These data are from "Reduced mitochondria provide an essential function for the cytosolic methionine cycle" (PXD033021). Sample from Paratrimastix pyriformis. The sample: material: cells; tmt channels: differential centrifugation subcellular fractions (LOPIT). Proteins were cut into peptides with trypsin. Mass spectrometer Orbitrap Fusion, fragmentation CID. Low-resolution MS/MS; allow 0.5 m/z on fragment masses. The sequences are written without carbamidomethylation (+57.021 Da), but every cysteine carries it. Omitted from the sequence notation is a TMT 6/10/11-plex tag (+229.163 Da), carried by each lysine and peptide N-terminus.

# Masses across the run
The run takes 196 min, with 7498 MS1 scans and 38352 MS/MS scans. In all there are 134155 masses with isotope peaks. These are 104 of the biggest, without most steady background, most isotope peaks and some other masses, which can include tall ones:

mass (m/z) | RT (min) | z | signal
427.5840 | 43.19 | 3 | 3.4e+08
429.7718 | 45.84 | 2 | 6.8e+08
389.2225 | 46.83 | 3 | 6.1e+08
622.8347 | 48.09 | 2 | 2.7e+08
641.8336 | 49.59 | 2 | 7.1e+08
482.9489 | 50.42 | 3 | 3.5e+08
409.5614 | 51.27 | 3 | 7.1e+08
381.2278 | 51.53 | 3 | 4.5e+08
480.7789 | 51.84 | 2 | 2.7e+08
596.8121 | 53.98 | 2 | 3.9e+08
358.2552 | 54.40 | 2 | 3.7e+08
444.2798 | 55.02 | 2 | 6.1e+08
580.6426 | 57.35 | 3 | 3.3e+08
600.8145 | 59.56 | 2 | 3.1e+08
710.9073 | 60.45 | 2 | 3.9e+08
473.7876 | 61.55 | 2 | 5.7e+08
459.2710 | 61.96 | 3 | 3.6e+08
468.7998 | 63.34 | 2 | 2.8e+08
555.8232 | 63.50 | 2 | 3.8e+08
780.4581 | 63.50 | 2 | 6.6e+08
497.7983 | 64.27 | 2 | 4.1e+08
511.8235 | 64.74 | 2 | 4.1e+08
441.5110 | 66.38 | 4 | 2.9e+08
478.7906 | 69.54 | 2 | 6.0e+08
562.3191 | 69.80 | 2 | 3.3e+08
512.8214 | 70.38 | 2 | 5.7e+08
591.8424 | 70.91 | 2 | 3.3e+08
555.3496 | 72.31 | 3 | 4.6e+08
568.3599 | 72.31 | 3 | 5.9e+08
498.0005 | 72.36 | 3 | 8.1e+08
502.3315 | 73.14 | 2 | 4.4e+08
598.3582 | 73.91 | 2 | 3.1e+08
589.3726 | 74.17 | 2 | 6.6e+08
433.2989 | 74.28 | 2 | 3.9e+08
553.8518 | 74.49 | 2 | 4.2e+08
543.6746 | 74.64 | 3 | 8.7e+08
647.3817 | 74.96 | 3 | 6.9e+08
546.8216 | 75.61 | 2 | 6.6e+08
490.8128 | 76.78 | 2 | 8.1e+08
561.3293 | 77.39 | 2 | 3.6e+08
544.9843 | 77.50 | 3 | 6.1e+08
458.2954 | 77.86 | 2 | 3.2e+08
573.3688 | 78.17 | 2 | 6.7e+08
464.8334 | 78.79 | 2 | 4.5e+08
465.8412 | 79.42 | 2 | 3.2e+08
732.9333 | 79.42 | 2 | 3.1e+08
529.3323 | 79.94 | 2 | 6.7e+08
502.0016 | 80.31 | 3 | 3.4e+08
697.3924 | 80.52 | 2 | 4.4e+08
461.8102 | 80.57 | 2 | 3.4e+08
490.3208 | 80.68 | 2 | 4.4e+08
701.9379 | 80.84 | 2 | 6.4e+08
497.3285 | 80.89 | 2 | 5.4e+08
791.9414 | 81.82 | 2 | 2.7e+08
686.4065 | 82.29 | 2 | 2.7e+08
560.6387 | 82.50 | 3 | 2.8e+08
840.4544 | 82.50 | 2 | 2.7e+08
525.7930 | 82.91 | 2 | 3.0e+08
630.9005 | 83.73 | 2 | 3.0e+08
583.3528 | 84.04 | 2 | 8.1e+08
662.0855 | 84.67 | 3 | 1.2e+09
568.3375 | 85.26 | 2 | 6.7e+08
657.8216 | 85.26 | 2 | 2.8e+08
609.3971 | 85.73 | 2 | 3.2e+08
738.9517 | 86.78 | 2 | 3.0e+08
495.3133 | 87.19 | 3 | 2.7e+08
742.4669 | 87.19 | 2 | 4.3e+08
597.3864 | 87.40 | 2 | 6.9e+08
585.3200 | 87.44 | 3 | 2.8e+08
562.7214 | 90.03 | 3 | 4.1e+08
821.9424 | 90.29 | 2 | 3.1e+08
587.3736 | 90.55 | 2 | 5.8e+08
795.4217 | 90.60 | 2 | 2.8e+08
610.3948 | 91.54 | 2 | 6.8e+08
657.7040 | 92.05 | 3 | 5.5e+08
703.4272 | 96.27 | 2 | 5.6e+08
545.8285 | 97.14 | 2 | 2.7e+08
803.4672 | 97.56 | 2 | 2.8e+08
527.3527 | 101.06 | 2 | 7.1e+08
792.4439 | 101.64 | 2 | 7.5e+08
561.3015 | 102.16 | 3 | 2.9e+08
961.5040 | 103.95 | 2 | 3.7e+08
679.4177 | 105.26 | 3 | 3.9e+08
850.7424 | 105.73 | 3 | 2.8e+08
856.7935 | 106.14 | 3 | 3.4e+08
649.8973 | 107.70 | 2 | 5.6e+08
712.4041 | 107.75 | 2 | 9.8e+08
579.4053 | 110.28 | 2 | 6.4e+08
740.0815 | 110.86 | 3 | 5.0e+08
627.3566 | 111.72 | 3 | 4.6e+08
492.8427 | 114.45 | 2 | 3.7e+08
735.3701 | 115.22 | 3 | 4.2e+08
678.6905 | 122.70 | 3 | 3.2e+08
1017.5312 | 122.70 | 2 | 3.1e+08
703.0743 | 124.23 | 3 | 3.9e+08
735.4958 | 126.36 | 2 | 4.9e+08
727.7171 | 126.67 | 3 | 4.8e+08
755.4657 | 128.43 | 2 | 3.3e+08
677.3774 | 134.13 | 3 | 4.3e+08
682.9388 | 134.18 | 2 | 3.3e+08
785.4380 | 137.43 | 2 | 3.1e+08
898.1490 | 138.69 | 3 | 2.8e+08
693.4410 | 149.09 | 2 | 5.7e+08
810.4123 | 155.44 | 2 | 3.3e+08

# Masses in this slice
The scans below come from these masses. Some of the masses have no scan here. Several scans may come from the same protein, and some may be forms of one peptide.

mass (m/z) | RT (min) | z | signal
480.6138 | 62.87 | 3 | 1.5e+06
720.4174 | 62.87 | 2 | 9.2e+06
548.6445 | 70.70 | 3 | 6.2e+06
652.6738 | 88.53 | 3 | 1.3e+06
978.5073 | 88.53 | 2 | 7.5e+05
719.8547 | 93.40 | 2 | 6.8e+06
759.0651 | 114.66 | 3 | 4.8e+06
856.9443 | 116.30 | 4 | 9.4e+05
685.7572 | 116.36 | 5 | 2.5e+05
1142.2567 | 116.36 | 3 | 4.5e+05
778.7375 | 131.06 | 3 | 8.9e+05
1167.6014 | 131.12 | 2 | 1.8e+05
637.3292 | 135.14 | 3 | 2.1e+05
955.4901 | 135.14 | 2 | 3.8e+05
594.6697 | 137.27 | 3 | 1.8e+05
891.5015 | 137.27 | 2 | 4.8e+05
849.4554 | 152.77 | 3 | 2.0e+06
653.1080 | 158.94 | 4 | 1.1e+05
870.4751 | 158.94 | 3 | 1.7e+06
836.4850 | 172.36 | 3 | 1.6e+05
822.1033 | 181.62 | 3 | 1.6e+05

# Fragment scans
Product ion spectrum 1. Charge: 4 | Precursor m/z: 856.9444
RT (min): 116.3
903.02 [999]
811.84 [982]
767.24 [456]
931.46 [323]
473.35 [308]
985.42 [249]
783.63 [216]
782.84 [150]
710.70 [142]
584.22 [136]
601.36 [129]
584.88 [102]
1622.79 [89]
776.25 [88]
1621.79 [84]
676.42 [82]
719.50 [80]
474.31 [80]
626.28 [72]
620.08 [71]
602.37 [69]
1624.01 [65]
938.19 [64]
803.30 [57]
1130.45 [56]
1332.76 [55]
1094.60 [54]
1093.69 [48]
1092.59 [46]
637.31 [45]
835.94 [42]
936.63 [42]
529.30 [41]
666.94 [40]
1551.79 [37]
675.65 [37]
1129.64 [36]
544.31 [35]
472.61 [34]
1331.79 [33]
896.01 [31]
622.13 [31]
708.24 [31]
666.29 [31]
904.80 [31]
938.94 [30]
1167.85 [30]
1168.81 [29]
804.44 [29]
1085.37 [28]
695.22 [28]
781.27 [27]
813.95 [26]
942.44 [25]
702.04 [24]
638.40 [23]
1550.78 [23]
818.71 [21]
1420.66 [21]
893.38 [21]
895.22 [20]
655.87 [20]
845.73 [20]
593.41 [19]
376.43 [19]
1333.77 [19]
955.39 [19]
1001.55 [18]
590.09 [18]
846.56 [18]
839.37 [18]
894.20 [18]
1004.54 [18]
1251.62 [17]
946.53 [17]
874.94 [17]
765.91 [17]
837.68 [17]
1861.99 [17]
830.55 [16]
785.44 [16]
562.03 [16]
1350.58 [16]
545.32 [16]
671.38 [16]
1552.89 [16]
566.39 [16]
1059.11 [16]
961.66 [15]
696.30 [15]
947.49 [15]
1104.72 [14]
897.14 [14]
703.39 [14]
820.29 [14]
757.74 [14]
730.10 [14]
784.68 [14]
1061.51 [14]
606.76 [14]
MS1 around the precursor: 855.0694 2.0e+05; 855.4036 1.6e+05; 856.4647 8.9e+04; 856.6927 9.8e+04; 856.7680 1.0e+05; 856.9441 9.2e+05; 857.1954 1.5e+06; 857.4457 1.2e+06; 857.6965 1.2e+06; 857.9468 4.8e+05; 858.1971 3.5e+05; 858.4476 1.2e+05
Plausible peptides: {"SGYEDPDEEVSLAPAAPASAAPPAVTTGAPK": "99%"}
Peak assignments:
mz,ion
473.35,y2
474.31,y2 isotope
544.31,y3
545.32,y3 isotope
584.22,y10²⁺
601.36,y4
620.08,y11²⁺
666.29,b4
719.50,b11²⁺
776.25,b12²⁺
781.27,b5
782.84,y15²⁺
811.84,b13²⁺
818.71,y16²⁺
938.19,y19²⁺
1129.64,b21²⁺
1167.85,y10
1550.78,b12
1621.79,b13
1622.79,b13 isotope

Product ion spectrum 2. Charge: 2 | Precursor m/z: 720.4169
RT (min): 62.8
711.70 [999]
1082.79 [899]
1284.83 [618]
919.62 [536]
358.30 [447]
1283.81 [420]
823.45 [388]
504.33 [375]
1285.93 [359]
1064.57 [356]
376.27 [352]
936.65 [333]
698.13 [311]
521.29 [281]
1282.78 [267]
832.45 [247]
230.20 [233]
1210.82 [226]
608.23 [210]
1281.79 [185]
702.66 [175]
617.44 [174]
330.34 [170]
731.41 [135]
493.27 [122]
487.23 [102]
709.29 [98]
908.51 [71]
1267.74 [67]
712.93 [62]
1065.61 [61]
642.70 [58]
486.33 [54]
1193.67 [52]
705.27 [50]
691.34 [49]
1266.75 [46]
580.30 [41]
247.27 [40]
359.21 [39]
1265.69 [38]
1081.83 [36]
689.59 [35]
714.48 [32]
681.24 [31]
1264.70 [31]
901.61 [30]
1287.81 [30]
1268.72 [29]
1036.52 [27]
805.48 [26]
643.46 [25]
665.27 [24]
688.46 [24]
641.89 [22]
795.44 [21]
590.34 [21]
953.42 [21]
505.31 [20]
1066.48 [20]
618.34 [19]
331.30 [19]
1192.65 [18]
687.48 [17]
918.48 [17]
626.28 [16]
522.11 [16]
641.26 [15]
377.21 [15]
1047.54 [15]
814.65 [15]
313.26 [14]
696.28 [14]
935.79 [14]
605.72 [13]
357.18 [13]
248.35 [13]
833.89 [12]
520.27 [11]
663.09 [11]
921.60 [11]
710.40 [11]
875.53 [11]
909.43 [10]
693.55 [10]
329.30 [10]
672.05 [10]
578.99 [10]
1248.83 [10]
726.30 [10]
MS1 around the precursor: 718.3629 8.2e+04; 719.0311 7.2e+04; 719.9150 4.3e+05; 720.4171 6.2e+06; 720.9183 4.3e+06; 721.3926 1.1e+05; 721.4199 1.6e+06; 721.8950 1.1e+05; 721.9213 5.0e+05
Plausible peptides: {"QYSTNIQK": "99%"}
Peak assignments:
mz,ion
330.34,a1
358.30,b1
376.27,y1
377.21,y1 isotope
486.33,y2-H2O
487.23,y2-NH3
493.27,a2
504.33,y2
505.31,y2 isotope
521.29,b2
522.11,b2 isotope
580.30,a3
590.34,b3-H2O
608.23,b3
617.44,y3
618.34,y3 isotope
691.34,b4-H2O
709.29,b4
710.40,b4 isotope
711.70,p-H2O²⁺
714.48,y4-NH3
731.41,y4
795.44,a5
805.48,b5-H2O
823.45,b5
832.45,y5
901.61,y6-H2O
908.51,a6
919.62,y6
936.65,b6
1036.52,a7
1064.57,b7
1082.79,y7

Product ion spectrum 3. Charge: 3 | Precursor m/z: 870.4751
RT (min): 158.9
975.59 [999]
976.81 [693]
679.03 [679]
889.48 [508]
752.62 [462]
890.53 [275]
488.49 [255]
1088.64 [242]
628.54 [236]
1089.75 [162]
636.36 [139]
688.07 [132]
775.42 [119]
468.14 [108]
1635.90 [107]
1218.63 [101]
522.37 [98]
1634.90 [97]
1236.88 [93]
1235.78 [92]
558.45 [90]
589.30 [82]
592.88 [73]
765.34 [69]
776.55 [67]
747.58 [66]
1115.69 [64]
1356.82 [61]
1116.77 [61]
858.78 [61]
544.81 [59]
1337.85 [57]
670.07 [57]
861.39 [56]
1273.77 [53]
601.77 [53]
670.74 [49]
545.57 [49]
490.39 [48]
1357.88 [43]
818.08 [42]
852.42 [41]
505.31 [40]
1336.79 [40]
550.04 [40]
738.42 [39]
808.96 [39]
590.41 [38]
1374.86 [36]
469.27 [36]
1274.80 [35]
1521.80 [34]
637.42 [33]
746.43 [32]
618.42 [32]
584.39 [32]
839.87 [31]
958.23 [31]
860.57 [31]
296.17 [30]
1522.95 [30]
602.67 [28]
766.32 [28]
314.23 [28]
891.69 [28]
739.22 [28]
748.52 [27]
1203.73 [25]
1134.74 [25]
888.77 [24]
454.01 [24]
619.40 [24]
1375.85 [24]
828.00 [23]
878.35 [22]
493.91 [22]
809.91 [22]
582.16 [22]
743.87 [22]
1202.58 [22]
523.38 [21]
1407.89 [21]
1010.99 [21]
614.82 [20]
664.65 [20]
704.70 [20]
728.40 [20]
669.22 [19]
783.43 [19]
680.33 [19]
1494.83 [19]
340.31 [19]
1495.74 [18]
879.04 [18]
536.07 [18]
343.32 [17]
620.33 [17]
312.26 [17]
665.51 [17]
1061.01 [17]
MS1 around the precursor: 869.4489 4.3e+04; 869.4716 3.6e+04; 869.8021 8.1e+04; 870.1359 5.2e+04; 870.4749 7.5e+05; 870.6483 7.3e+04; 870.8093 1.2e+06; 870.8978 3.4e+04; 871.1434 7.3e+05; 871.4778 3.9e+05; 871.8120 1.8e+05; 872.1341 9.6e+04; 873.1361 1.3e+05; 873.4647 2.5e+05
Plausible peptides: {"LFVWNPESATFLPLENPLHR": "99%"}
Peak assignments:
mz,ion
312.26,y2
343.32,b1
488.49,y8²⁺
490.39,b2
505.31,y4-NH3
522.37,y4
523.38,y4 isotope
544.81,y9²⁺
558.45,b7²⁺
589.30,b3
590.41,b3 isotope
636.36,y5
637.42,y5 isotope
679.03,b10-H2O²⁺
688.07,b10²⁺
752.62,b11-H2O²⁺
765.34,y6
766.32,y6 isotope
775.42,b4
776.55,b4 isotope
808.96,b12-H2O²⁺
818.08,b12²⁺
860.57,y7-H2O
889.48,b5
890.53,b5 isotope
975.59,y8
1010.99,y17²⁺
1088.64,y9
1089.75,y9 isotope
1115.69,b7
1202.58,b8
1218.63,b19²⁺ or y10-NH3
1235.78,y10
1273.77,b9
1274.80,b9 isotope
1336.79,y11
1374.86,b10
1375.85,b10 isotope
1407.89,y12
1494.83,y13
1495.74,y13 isotope
1521.80,b11
1522.95,b11 isotope
1634.90,b12
1635.90,b12 isotope

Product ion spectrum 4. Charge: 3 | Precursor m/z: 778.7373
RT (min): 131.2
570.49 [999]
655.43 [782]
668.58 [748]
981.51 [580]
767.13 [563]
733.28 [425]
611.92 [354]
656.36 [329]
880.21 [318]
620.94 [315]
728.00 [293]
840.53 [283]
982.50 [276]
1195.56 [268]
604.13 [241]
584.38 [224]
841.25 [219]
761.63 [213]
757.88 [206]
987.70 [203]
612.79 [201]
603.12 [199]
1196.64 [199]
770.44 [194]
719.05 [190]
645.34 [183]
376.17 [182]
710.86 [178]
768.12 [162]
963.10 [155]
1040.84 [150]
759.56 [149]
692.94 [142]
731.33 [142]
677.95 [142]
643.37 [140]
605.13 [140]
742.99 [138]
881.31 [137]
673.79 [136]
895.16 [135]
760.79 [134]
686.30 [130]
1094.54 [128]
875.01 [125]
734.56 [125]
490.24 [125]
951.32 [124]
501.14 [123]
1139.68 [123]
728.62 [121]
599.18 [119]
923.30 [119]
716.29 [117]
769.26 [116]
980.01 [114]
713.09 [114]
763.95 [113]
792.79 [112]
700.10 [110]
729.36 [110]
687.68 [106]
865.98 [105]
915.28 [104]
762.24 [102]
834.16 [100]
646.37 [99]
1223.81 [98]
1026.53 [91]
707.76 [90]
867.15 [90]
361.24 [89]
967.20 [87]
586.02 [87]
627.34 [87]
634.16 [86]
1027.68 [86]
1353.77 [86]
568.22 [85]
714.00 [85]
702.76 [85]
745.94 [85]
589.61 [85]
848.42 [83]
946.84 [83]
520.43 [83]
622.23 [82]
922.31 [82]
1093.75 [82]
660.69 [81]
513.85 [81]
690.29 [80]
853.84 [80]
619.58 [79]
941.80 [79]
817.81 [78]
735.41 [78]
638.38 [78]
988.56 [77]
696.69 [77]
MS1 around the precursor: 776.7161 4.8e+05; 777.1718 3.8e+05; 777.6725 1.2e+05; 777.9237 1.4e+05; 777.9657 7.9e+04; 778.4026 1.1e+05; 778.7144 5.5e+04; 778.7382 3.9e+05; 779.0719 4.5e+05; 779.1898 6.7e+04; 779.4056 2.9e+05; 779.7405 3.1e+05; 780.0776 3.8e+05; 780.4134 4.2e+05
Plausible peptides: {"AGLIAPCNITITFENEEGR": "99%"}
Peak assignments:
mz,ion
361.24,y3
490.24,y4
570.49,b9²⁺
584.38,b4
611.92,b10-H2O²⁺
620.94,b10²⁺
638.38,b5-NH3
655.43,b5
656.36,b5 isotope
668.58,b11-H2O²⁺
716.29,y6-NH3
728.00,b12²⁺
733.28,y6
840.53,y14²⁺
865.98,b14²⁺
880.21,y7
881.31,y7 isotope
981.51,y8
982.50,y8 isotope
987.70,b16²⁺
1026.53,b8
1094.54,y9
1139.68,b9
1195.56,y10
1196.64,y10 isotope
1353.77,b11

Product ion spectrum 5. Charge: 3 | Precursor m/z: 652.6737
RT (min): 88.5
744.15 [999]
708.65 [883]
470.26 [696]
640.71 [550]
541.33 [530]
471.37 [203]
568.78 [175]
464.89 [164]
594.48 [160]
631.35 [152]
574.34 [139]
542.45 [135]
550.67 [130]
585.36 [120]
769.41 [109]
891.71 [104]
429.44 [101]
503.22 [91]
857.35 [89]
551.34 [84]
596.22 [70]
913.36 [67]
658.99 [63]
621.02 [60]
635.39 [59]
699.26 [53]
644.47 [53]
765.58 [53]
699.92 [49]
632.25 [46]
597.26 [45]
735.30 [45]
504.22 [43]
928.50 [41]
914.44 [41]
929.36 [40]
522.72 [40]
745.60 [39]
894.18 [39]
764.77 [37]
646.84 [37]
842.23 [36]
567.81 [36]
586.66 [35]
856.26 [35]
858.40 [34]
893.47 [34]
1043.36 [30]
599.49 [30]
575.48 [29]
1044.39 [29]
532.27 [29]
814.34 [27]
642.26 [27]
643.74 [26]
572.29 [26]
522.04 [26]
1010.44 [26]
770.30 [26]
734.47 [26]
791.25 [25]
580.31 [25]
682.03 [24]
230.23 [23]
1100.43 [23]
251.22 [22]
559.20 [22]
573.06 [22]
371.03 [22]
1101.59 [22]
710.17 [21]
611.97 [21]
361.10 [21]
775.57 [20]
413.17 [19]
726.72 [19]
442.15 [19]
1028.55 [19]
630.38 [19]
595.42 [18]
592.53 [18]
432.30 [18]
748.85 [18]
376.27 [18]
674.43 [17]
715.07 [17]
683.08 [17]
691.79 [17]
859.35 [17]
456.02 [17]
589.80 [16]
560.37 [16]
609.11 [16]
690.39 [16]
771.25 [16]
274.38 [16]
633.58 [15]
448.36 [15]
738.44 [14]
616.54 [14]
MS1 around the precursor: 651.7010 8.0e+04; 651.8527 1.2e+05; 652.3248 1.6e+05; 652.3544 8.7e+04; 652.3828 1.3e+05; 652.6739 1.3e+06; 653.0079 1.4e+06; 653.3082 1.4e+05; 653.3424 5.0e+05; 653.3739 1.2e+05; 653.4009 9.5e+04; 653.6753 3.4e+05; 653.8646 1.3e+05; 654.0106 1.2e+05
Plausible peptides: {"MAAAGPEADGSEVAPVVR": "99%"}
Peak assignments:
mz,ion
361.10,b1
464.89,b8²⁺
470.26,y4
471.37,y4 isotope
503.22,b3
541.33,y5
542.45,y5 isotope
550.67,b10²⁺ or y11²⁺
574.34,b4
575.48,b4 isotope
585.36,b11-H2O²⁺
594.48,b11²⁺
631.35,b5
632.25,b5 isotope
708.65,b13²⁺
744.15,b14²⁺
769.41,y7
770.30,y7 isotope
857.35,b7
858.40,b7 isotope
891.71,b17²⁺
928.50,b8
1100.43,b10

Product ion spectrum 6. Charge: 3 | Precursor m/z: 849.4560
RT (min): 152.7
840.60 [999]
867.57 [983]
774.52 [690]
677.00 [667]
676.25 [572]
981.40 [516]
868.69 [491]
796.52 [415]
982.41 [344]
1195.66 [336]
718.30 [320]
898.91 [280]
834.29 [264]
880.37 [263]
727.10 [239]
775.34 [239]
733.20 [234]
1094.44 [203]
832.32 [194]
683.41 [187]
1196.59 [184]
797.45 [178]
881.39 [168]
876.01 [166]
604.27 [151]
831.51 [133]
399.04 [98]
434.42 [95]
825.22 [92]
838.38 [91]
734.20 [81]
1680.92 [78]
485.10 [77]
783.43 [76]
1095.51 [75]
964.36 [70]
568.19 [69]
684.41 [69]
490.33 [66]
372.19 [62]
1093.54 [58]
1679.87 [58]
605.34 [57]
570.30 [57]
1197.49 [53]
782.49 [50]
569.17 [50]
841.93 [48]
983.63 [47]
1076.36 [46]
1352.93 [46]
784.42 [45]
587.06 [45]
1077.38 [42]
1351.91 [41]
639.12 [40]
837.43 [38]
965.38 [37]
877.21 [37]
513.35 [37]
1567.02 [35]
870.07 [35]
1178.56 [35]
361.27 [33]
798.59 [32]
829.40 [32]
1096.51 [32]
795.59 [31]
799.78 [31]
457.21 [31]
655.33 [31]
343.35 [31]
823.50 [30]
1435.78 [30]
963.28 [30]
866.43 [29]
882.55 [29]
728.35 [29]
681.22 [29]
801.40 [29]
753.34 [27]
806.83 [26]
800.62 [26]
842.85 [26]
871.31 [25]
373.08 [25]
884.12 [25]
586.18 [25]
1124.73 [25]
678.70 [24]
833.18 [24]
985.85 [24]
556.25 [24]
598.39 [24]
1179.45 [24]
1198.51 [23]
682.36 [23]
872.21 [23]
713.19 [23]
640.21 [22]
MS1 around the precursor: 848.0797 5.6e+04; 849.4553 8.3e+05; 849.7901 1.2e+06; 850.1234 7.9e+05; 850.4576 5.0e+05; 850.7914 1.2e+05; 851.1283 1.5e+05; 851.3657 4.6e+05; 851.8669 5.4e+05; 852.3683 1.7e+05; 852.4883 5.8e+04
Against scan 4, the neutral mass is about 212.16 Da heavier. Shared peaks include scan 4's y3, y4, y6, y7, y8, y9, y10 and y14²⁺. Shifted by that mass, divided by the ion's charge: scan 4's b4 to 796.52 (b6 here), b5 to 867.57 (b7 here), b9 to 1351.91 (b11 here), b9²⁺ to 676.25 (b11²⁺ here), b10²⁺ to 727.10 (b12²⁺ here).
Plausible peptides: {"LVAGLIAPCNITITFENEEGR": "99%"}
Peak assignments:
mz,ion
343.35,b1
361.27,y3
399.04,b6²⁺
434.42,b7²⁺
490.33,y4
513.35,b3
570.30,b4
598.39,y10²⁺
604.27,y5
605.34,y5 isotope
676.25,b11²⁺
683.41,b5
684.41,b5 isotope
727.10,b12²⁺
733.20,y6
734.20,y6 isotope
774.52,b13-H2O²⁺
796.52,b6
797.45,b6 isotope
825.22,b14-H2O²⁺
831.51,y14-H2O²⁺
834.29,b14²⁺
840.60,y14²⁺
867.57,b7
868.69,b7 isotope
876.01,y15²⁺
880.37,y7
881.39,y7 isotope
898.91,b15-H2O²⁺ or b15-NH3²⁺
964.36,y8-NH3
965.38,y8-NH3 isotope
981.40,y8
982.41,y8 isotope
1094.44,y9
1095.51,y9 isotope
1124.73,b9
1195.66,y10
1196.59,y10 isotope
1351.91,b11
1435.78,b12-NH3
1679.87,y14

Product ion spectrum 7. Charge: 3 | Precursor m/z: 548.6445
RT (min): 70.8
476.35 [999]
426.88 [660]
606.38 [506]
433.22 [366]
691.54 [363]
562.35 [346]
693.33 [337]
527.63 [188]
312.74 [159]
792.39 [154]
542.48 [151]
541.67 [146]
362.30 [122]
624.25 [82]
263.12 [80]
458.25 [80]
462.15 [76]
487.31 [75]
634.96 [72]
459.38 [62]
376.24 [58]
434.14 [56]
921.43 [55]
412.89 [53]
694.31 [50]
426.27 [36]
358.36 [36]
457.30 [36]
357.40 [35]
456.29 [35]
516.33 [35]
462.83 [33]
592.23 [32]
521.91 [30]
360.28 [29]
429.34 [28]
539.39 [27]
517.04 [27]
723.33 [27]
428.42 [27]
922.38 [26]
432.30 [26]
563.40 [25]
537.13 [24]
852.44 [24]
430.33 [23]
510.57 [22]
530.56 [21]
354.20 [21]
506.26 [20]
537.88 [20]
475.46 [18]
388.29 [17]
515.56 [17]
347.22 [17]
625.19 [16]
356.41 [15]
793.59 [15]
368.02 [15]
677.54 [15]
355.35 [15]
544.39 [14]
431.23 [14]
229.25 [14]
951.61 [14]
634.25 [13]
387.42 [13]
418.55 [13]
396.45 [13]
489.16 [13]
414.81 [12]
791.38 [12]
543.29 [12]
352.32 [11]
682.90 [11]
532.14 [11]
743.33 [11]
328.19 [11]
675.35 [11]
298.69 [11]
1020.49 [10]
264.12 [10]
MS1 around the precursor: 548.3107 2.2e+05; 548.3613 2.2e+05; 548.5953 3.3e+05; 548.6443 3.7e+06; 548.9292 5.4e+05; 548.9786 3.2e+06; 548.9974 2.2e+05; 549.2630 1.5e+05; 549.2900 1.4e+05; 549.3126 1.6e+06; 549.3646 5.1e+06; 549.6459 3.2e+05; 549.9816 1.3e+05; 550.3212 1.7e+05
Plausible peptides: {"GTVHVEVMEGK": "99%"}
Peak assignments:
mz,ion
312.74,b4²⁺
360.28,a2
362.30,b5²⁺
376.24,y1
426.88,b6²⁺
433.22,y2
434.14,y2 isotope
476.35,b7²⁺
487.31,b3
541.67,b8²⁺
562.35,y3
563.40,y3 isotope
606.38,b9²⁺
624.25,b4
625.19,b4 isotope
634.96,b10²⁺
693.33,y4
694.31,y4 isotope
723.33,b5
792.39,y5
793.59,y5 isotope
852.44,b6
921.43,y6
922.38,y6 isotope

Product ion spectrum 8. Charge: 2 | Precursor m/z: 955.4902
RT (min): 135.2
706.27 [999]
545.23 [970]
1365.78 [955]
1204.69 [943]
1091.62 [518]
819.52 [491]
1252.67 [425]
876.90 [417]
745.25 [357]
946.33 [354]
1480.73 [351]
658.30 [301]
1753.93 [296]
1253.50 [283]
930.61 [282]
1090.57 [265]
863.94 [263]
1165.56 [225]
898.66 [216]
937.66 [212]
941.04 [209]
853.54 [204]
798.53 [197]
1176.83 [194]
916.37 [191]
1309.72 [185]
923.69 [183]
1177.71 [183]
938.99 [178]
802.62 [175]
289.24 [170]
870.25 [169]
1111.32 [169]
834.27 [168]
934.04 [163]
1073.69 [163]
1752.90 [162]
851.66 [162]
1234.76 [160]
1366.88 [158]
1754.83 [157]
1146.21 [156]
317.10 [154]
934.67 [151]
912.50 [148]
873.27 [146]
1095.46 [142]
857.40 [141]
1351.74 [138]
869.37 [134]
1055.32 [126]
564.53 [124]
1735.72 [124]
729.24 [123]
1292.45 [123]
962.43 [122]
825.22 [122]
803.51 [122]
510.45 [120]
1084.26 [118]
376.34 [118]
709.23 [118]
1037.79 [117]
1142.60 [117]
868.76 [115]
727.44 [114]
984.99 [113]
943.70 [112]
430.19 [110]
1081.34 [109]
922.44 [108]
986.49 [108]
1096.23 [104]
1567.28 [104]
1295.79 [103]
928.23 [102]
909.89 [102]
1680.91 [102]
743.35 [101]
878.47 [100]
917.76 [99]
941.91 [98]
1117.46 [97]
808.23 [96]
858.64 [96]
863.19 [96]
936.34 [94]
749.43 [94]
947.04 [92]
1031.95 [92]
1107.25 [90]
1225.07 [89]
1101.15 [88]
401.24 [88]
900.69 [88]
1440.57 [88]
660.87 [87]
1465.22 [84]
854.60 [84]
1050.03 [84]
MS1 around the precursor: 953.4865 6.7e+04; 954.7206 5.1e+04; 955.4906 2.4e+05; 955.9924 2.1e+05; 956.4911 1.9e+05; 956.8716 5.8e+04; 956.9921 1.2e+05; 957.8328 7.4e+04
Plausible peptides: {"SIDLSGCEIPVGFMR": "99%"}
Peak assignments:
mz,ion
289.24,a1
317.10,b1
430.19,b2
510.45,y4
545.23,b3
658.30,b4
706.27,y6
727.44,b5-H2O
745.25,b5
802.62,b6
819.52,y7
946.33,p-H2O²⁺
962.43,b7
1090.57,y9-H2O
1091.62,b8
1165.56,y10
1204.69,b9
1252.67,y11
1253.50,y11 isotope
1365.78,y12
1366.88,y12 isotope
1480.73,y13
1735.72,b14

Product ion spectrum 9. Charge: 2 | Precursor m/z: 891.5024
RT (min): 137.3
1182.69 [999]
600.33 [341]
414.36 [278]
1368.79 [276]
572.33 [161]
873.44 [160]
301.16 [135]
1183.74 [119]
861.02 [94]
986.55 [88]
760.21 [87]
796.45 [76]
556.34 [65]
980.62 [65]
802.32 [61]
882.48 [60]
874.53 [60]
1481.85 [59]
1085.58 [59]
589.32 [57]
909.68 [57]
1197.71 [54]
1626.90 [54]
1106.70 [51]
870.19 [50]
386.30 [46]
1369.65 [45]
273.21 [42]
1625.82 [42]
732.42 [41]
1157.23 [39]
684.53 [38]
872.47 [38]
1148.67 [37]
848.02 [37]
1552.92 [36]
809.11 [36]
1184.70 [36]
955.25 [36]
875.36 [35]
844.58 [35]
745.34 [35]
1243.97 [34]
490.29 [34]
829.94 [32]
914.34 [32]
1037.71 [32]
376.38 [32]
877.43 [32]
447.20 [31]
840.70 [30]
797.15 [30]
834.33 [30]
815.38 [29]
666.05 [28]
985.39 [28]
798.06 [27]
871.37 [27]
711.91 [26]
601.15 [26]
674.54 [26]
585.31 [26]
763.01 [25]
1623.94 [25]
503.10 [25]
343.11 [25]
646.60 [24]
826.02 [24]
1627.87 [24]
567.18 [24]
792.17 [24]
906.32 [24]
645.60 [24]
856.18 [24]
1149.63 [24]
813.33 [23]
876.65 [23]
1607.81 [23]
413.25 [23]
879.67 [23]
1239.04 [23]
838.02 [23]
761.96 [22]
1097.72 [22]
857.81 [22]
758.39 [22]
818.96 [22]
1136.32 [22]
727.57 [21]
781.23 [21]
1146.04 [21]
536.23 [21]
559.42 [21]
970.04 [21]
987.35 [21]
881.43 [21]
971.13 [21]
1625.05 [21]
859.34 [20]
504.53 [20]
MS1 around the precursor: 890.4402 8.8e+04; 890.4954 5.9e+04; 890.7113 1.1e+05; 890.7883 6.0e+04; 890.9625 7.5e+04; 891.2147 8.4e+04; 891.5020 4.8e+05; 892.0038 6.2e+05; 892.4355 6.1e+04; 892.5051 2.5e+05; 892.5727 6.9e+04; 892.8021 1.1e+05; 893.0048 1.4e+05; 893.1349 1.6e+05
Plausible peptides: {"ALWPVLAGCPALER": "99%"}
Peak assignments:
mz,ion
273.21,a1
301.16,b1
386.30,a2
414.36,b2
572.33,a3
585.31,y5
600.33,b3
601.15,b3 isotope
745.34,y6
796.45,b5
802.32,y7
873.44,y8
874.53,y8 isotope
909.68,b6
980.62,b7
986.55,y9
1037.71,b8
1085.58,y10
1182.69,y11
1183.74,y11 isotope
1197.71,b9
1368.79,y12
1369.65,y12 isotope
1481.85,y13
1607.81,b13

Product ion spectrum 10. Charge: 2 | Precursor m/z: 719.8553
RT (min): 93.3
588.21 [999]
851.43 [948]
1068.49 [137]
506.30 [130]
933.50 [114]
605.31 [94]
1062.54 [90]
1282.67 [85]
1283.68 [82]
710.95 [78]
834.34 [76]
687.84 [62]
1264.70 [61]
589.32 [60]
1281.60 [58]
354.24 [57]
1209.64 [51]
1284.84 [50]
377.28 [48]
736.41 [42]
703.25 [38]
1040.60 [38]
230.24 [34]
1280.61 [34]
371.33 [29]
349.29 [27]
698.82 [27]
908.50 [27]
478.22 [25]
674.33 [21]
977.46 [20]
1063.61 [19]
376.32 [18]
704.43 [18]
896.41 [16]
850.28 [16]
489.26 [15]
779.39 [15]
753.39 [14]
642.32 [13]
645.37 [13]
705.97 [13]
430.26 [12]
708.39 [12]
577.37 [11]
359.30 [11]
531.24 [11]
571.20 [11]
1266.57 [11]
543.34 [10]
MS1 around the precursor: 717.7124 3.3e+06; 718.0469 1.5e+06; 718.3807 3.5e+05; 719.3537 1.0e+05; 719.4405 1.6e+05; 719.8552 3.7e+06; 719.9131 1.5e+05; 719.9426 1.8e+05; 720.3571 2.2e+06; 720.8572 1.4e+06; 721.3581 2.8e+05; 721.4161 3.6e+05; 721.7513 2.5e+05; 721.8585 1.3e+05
Plausible peptides: {"FEVMDGCPVR": "99%"}
Peak assignments:
mz,ion
349.29,a1
354.24,y3-NH3
371.33,y3
377.28,b1
478.22,a2
506.30,b2
531.24,y4
588.21,y5
589.32,y5 isotope
605.31,b3
703.25,y6
704.43,y6 isotope
710.95,p-H2O²⁺
736.41,b4
834.34,y7
851.43,b5
908.50,b6
933.50,y8
1040.60,a7
1062.54,y9
1063.61,y9 isotope
1068.49,b7
1264.70,b9

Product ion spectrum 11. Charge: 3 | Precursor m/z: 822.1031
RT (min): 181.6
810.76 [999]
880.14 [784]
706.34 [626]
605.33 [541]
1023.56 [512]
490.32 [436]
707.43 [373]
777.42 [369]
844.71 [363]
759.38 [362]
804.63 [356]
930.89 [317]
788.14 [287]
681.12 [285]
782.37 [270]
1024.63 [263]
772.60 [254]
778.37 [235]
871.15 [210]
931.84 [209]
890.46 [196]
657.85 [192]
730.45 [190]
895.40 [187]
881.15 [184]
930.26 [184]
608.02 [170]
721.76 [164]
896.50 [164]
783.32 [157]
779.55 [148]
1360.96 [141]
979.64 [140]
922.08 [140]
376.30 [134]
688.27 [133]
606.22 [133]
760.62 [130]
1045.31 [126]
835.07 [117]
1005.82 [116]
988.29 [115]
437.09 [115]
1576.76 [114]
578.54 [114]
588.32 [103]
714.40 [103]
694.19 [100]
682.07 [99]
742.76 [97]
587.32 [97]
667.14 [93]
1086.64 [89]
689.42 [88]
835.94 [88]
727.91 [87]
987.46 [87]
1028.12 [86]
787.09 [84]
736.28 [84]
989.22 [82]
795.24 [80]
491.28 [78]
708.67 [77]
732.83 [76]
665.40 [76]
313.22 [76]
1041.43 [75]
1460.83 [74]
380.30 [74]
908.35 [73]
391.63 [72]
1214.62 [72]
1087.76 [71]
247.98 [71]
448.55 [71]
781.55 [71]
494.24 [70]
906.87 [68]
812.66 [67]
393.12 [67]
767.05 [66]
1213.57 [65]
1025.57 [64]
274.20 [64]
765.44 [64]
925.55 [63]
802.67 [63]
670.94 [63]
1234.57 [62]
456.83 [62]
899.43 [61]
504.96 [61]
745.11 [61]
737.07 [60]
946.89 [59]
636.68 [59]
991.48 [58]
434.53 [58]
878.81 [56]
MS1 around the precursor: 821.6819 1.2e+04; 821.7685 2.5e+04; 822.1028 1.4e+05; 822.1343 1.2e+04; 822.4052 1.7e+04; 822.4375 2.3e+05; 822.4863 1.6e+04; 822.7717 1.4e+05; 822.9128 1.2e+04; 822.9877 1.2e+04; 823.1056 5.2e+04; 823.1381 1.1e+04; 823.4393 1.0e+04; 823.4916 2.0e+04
Plausible peptides: {"YGQGFLQW(kyn)FVDLATDNK": "90%"}
Peak assignments:
mz,ion
376.30,y1
393.12,b1
490.32,y2
491.28,y2 isotope
587.32,y3-H2O
588.32,y3-NH3
605.33,y3
606.22,y3 isotope
681.12,b9²⁺
688.27,y4-H2O
706.34,y4
707.43,y4 isotope
730.45,b10²⁺
759.38,y5-H2O
765.44,b5-NH3
777.42,y5
778.37,y5 isotope
782.37,b5
783.32,b5 isotope
788.14,b11²⁺
844.71,b12²⁺
871.15,b13-H2O²⁺
880.14,b13²⁺
890.46,y6
895.40,b6
930.89,b14²⁺
987.46,y7-H2O
988.29,b15²⁺
1023.56,b7
1024.63,b7 isotope
1045.31,b16²⁺
1213.57,b8

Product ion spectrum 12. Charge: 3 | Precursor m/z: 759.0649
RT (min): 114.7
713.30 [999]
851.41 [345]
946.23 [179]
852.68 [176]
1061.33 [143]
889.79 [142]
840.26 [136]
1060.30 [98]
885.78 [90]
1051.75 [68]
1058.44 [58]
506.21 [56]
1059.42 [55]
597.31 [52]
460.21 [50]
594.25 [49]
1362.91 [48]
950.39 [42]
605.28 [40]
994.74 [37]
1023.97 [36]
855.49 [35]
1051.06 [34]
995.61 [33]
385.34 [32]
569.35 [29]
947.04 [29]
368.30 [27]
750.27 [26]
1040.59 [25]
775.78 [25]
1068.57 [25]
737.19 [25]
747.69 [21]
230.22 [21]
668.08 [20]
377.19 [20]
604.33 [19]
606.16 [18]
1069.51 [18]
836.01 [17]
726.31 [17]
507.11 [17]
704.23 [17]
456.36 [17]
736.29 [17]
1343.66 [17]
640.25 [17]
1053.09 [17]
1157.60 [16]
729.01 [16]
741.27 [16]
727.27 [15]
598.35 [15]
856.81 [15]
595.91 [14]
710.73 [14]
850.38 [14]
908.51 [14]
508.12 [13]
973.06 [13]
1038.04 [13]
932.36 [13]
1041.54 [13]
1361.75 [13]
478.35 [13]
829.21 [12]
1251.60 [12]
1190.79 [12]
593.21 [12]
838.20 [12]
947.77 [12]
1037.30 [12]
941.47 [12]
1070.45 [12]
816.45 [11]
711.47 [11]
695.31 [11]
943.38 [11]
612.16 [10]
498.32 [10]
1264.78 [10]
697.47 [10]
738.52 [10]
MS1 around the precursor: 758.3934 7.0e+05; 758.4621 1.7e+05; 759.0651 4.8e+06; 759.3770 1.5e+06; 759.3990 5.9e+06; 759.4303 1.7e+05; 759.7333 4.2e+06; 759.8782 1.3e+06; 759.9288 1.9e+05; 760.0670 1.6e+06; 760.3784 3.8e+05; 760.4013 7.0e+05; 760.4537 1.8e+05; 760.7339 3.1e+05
Relative to scan 10, this peptide measures about 836.48 Da heavier. Recurring here: scan 10's b1, b2, b3, b5 and b7.
Plausible peptides: {"FEVMDGCPVREEVIPIR": "99%"}
Peak assignments:
mz,ion
377.19,b1
385.34,y3
506.21,b2
507.11,b2 isotope
597.31,y5
598.35,y5 isotope
605.28,b3
606.16,b3 isotope
713.30,y12²⁺
840.26,b12²⁺
851.41,b5
855.49,y7
885.78,y15²⁺
889.79,b13²⁺
946.23,b14²⁺
950.39,y16²⁺
994.74,b15²⁺
1051.06,b16²⁺
1068.57,b7
1069.51,b7 isotope

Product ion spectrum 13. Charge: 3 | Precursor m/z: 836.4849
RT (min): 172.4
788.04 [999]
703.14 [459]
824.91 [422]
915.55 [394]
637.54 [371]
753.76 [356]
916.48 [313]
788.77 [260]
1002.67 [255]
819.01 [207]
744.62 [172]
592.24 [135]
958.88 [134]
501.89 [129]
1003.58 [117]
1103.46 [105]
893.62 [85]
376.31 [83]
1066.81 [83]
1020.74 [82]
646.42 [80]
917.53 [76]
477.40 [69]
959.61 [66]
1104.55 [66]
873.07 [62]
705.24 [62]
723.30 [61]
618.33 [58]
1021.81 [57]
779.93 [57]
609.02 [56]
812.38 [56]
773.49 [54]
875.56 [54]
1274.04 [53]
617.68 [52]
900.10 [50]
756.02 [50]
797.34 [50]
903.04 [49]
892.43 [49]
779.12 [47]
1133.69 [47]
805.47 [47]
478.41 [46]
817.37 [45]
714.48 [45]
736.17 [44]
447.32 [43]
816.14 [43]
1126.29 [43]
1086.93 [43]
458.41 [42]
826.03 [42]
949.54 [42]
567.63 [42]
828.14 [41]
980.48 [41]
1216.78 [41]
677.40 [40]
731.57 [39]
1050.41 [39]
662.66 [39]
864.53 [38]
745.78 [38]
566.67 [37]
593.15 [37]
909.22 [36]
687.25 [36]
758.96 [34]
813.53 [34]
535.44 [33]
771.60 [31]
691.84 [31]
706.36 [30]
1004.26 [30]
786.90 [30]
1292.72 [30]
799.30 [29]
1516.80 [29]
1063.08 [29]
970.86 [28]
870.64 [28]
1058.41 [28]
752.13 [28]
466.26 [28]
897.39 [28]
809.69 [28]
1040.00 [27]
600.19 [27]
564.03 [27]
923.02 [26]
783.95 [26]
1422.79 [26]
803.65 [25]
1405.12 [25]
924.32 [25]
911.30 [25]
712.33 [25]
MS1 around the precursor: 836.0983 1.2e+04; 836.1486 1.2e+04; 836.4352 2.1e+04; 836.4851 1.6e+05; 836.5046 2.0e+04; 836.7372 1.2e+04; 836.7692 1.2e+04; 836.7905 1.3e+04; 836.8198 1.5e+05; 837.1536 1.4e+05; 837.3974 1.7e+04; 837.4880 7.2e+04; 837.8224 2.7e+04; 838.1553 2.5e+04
Plausible peptides: {"VNEYLTALTGLTSPLLDTK": "99%"}
Peak assignments:
mz,ion
376.31,y1
477.40,y2
501.89,y7²⁺
592.24,y3
593.15,y3 isotope
637.54,y10²⁺
646.42,b10²⁺
703.14,b11²⁺
744.62,y12²⁺ or b12-H2O²⁺
753.76,b12²⁺
788.04,b13-H2O²⁺
915.55,y6
949.54,b6
958.88,b16²⁺
1002.67,y7
1020.74,b7
1021.81,b7 isotope
1066.81,b18²⁺
1103.46,y8
1104.55,y8 isotope
1133.69,b8

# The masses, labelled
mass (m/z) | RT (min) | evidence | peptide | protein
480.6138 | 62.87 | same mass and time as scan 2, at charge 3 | QYSTNIQK | Vacuolar protein sorting 26 (Vps26) (A0ABQ8U997)
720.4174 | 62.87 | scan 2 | QYSTNIQK | Vacuolar protein sorting 26 (Vps26) (A0ABQ8U997)
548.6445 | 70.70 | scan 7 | GTVHVEVMEGK | Vacuolar protein sorting 26 (Vps26) (A0ABQ8U997)
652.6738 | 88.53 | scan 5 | MAAAGPEADGSEVAPVVR | Ion-transporting P-type ATPase (A0ABQ8UL26)
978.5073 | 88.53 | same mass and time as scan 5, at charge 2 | MAAAGPEADGSEVAPVVR | Ion-transporting P-type ATPase (A0ABQ8UL26)
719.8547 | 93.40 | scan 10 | FEVMDGCPVR | Vacuolar protein sorting 26 (Vps26) (A0ABQ8U997)
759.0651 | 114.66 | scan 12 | FEVMDGCPVREEVIPIR | Vacuolar protein sorting 26 (Vps26) (A0ABQ8U997)
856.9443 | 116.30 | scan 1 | SGYEDPDEEVSLAPAAPASAAPPAVTTGAPK | Ion-transporting P-type ATPase (A0ABQ8UL26)
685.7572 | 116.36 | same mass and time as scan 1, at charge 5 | SGYEDPDEEVSLAPAAPASAAPPAVTTGAPK | Ion-transporting P-type ATPase (A0ABQ8UL26)
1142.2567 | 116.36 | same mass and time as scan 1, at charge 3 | SGYEDPDEEVSLAPAAPASAAPPAVTTGAPK | Ion-transporting P-type ATPase (A0ABQ8UL26)
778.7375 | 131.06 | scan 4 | AGLIAPCNITITFENEEGR | Vacuolar protein sorting 26 (Vps26) (A0ABQ8U997)
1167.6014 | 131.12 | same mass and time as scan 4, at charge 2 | AGLIAPCNITITFENEEGR | Vacuolar protein sorting 26 (Vps26) (A0ABQ8U997)
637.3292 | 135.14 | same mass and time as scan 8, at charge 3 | SIDLSGCEIPVGFMR | F-box domain-containing protein (A0ABQ8UQM2)
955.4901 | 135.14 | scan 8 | SIDLSGCEIPVGFMR | F-box domain-containing protein (A0ABQ8UQM2)
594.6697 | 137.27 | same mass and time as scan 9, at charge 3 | ALWPVLAGCPALER | F-box domain-containing protein (A0ABQ8UQM2)
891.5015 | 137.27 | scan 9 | ALWPVLAGCPALER | F-box domain-containing protein (A0ABQ8UQM2)
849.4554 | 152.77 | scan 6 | LVAGLIAPCNITITFENEEGR | Vacuolar protein sorting 26 (Vps26) (A0ABQ8U997)
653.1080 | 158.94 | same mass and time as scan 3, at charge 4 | LFVWNPESATFLPLENPLHR | Ion-transporting P-type ATPase (A0ABQ8UL26)
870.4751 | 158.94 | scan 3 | LFVWNPESATFLPLENPLHR | Ion-transporting P-type ATPase (A0ABQ8UL26)
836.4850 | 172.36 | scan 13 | VNEYLTALTGLTSPLLDTK | Ion-transporting P-type ATPase (A0ABQ8UL26)
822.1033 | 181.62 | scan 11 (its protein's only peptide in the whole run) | YGQGFLQW(kyn)FVDLATDNK | Uncharacterized protein (A0ABQ8UJ80) (rests on one peptide)

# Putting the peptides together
- Scans 1, 3, 5 and 13: 4 peptides of Ion-transporting P-type ATPase (PAPYR_4941, A0ABQ8UL26). These scans cover residues 85-104, 115-145, 937-954 and 1507-1525 of its 3622 residues.
- Scans 2, 4, 6, 7, 10 and 12: 6 peptides of Vacuolar protein sorting 26 (Vps26) (PAPYR_9105, A0ABQ8U997). These scans cover residues 8-28, 52-62, 140-147 and 235-251 of its 301 residues.
- Scans 8 and 9: 2 peptides of F-box domain-containing protein (PAPYR_3347, A0ABQ8UQM2). These scans cover residues 166-179 and 263-277 of its 410 residues.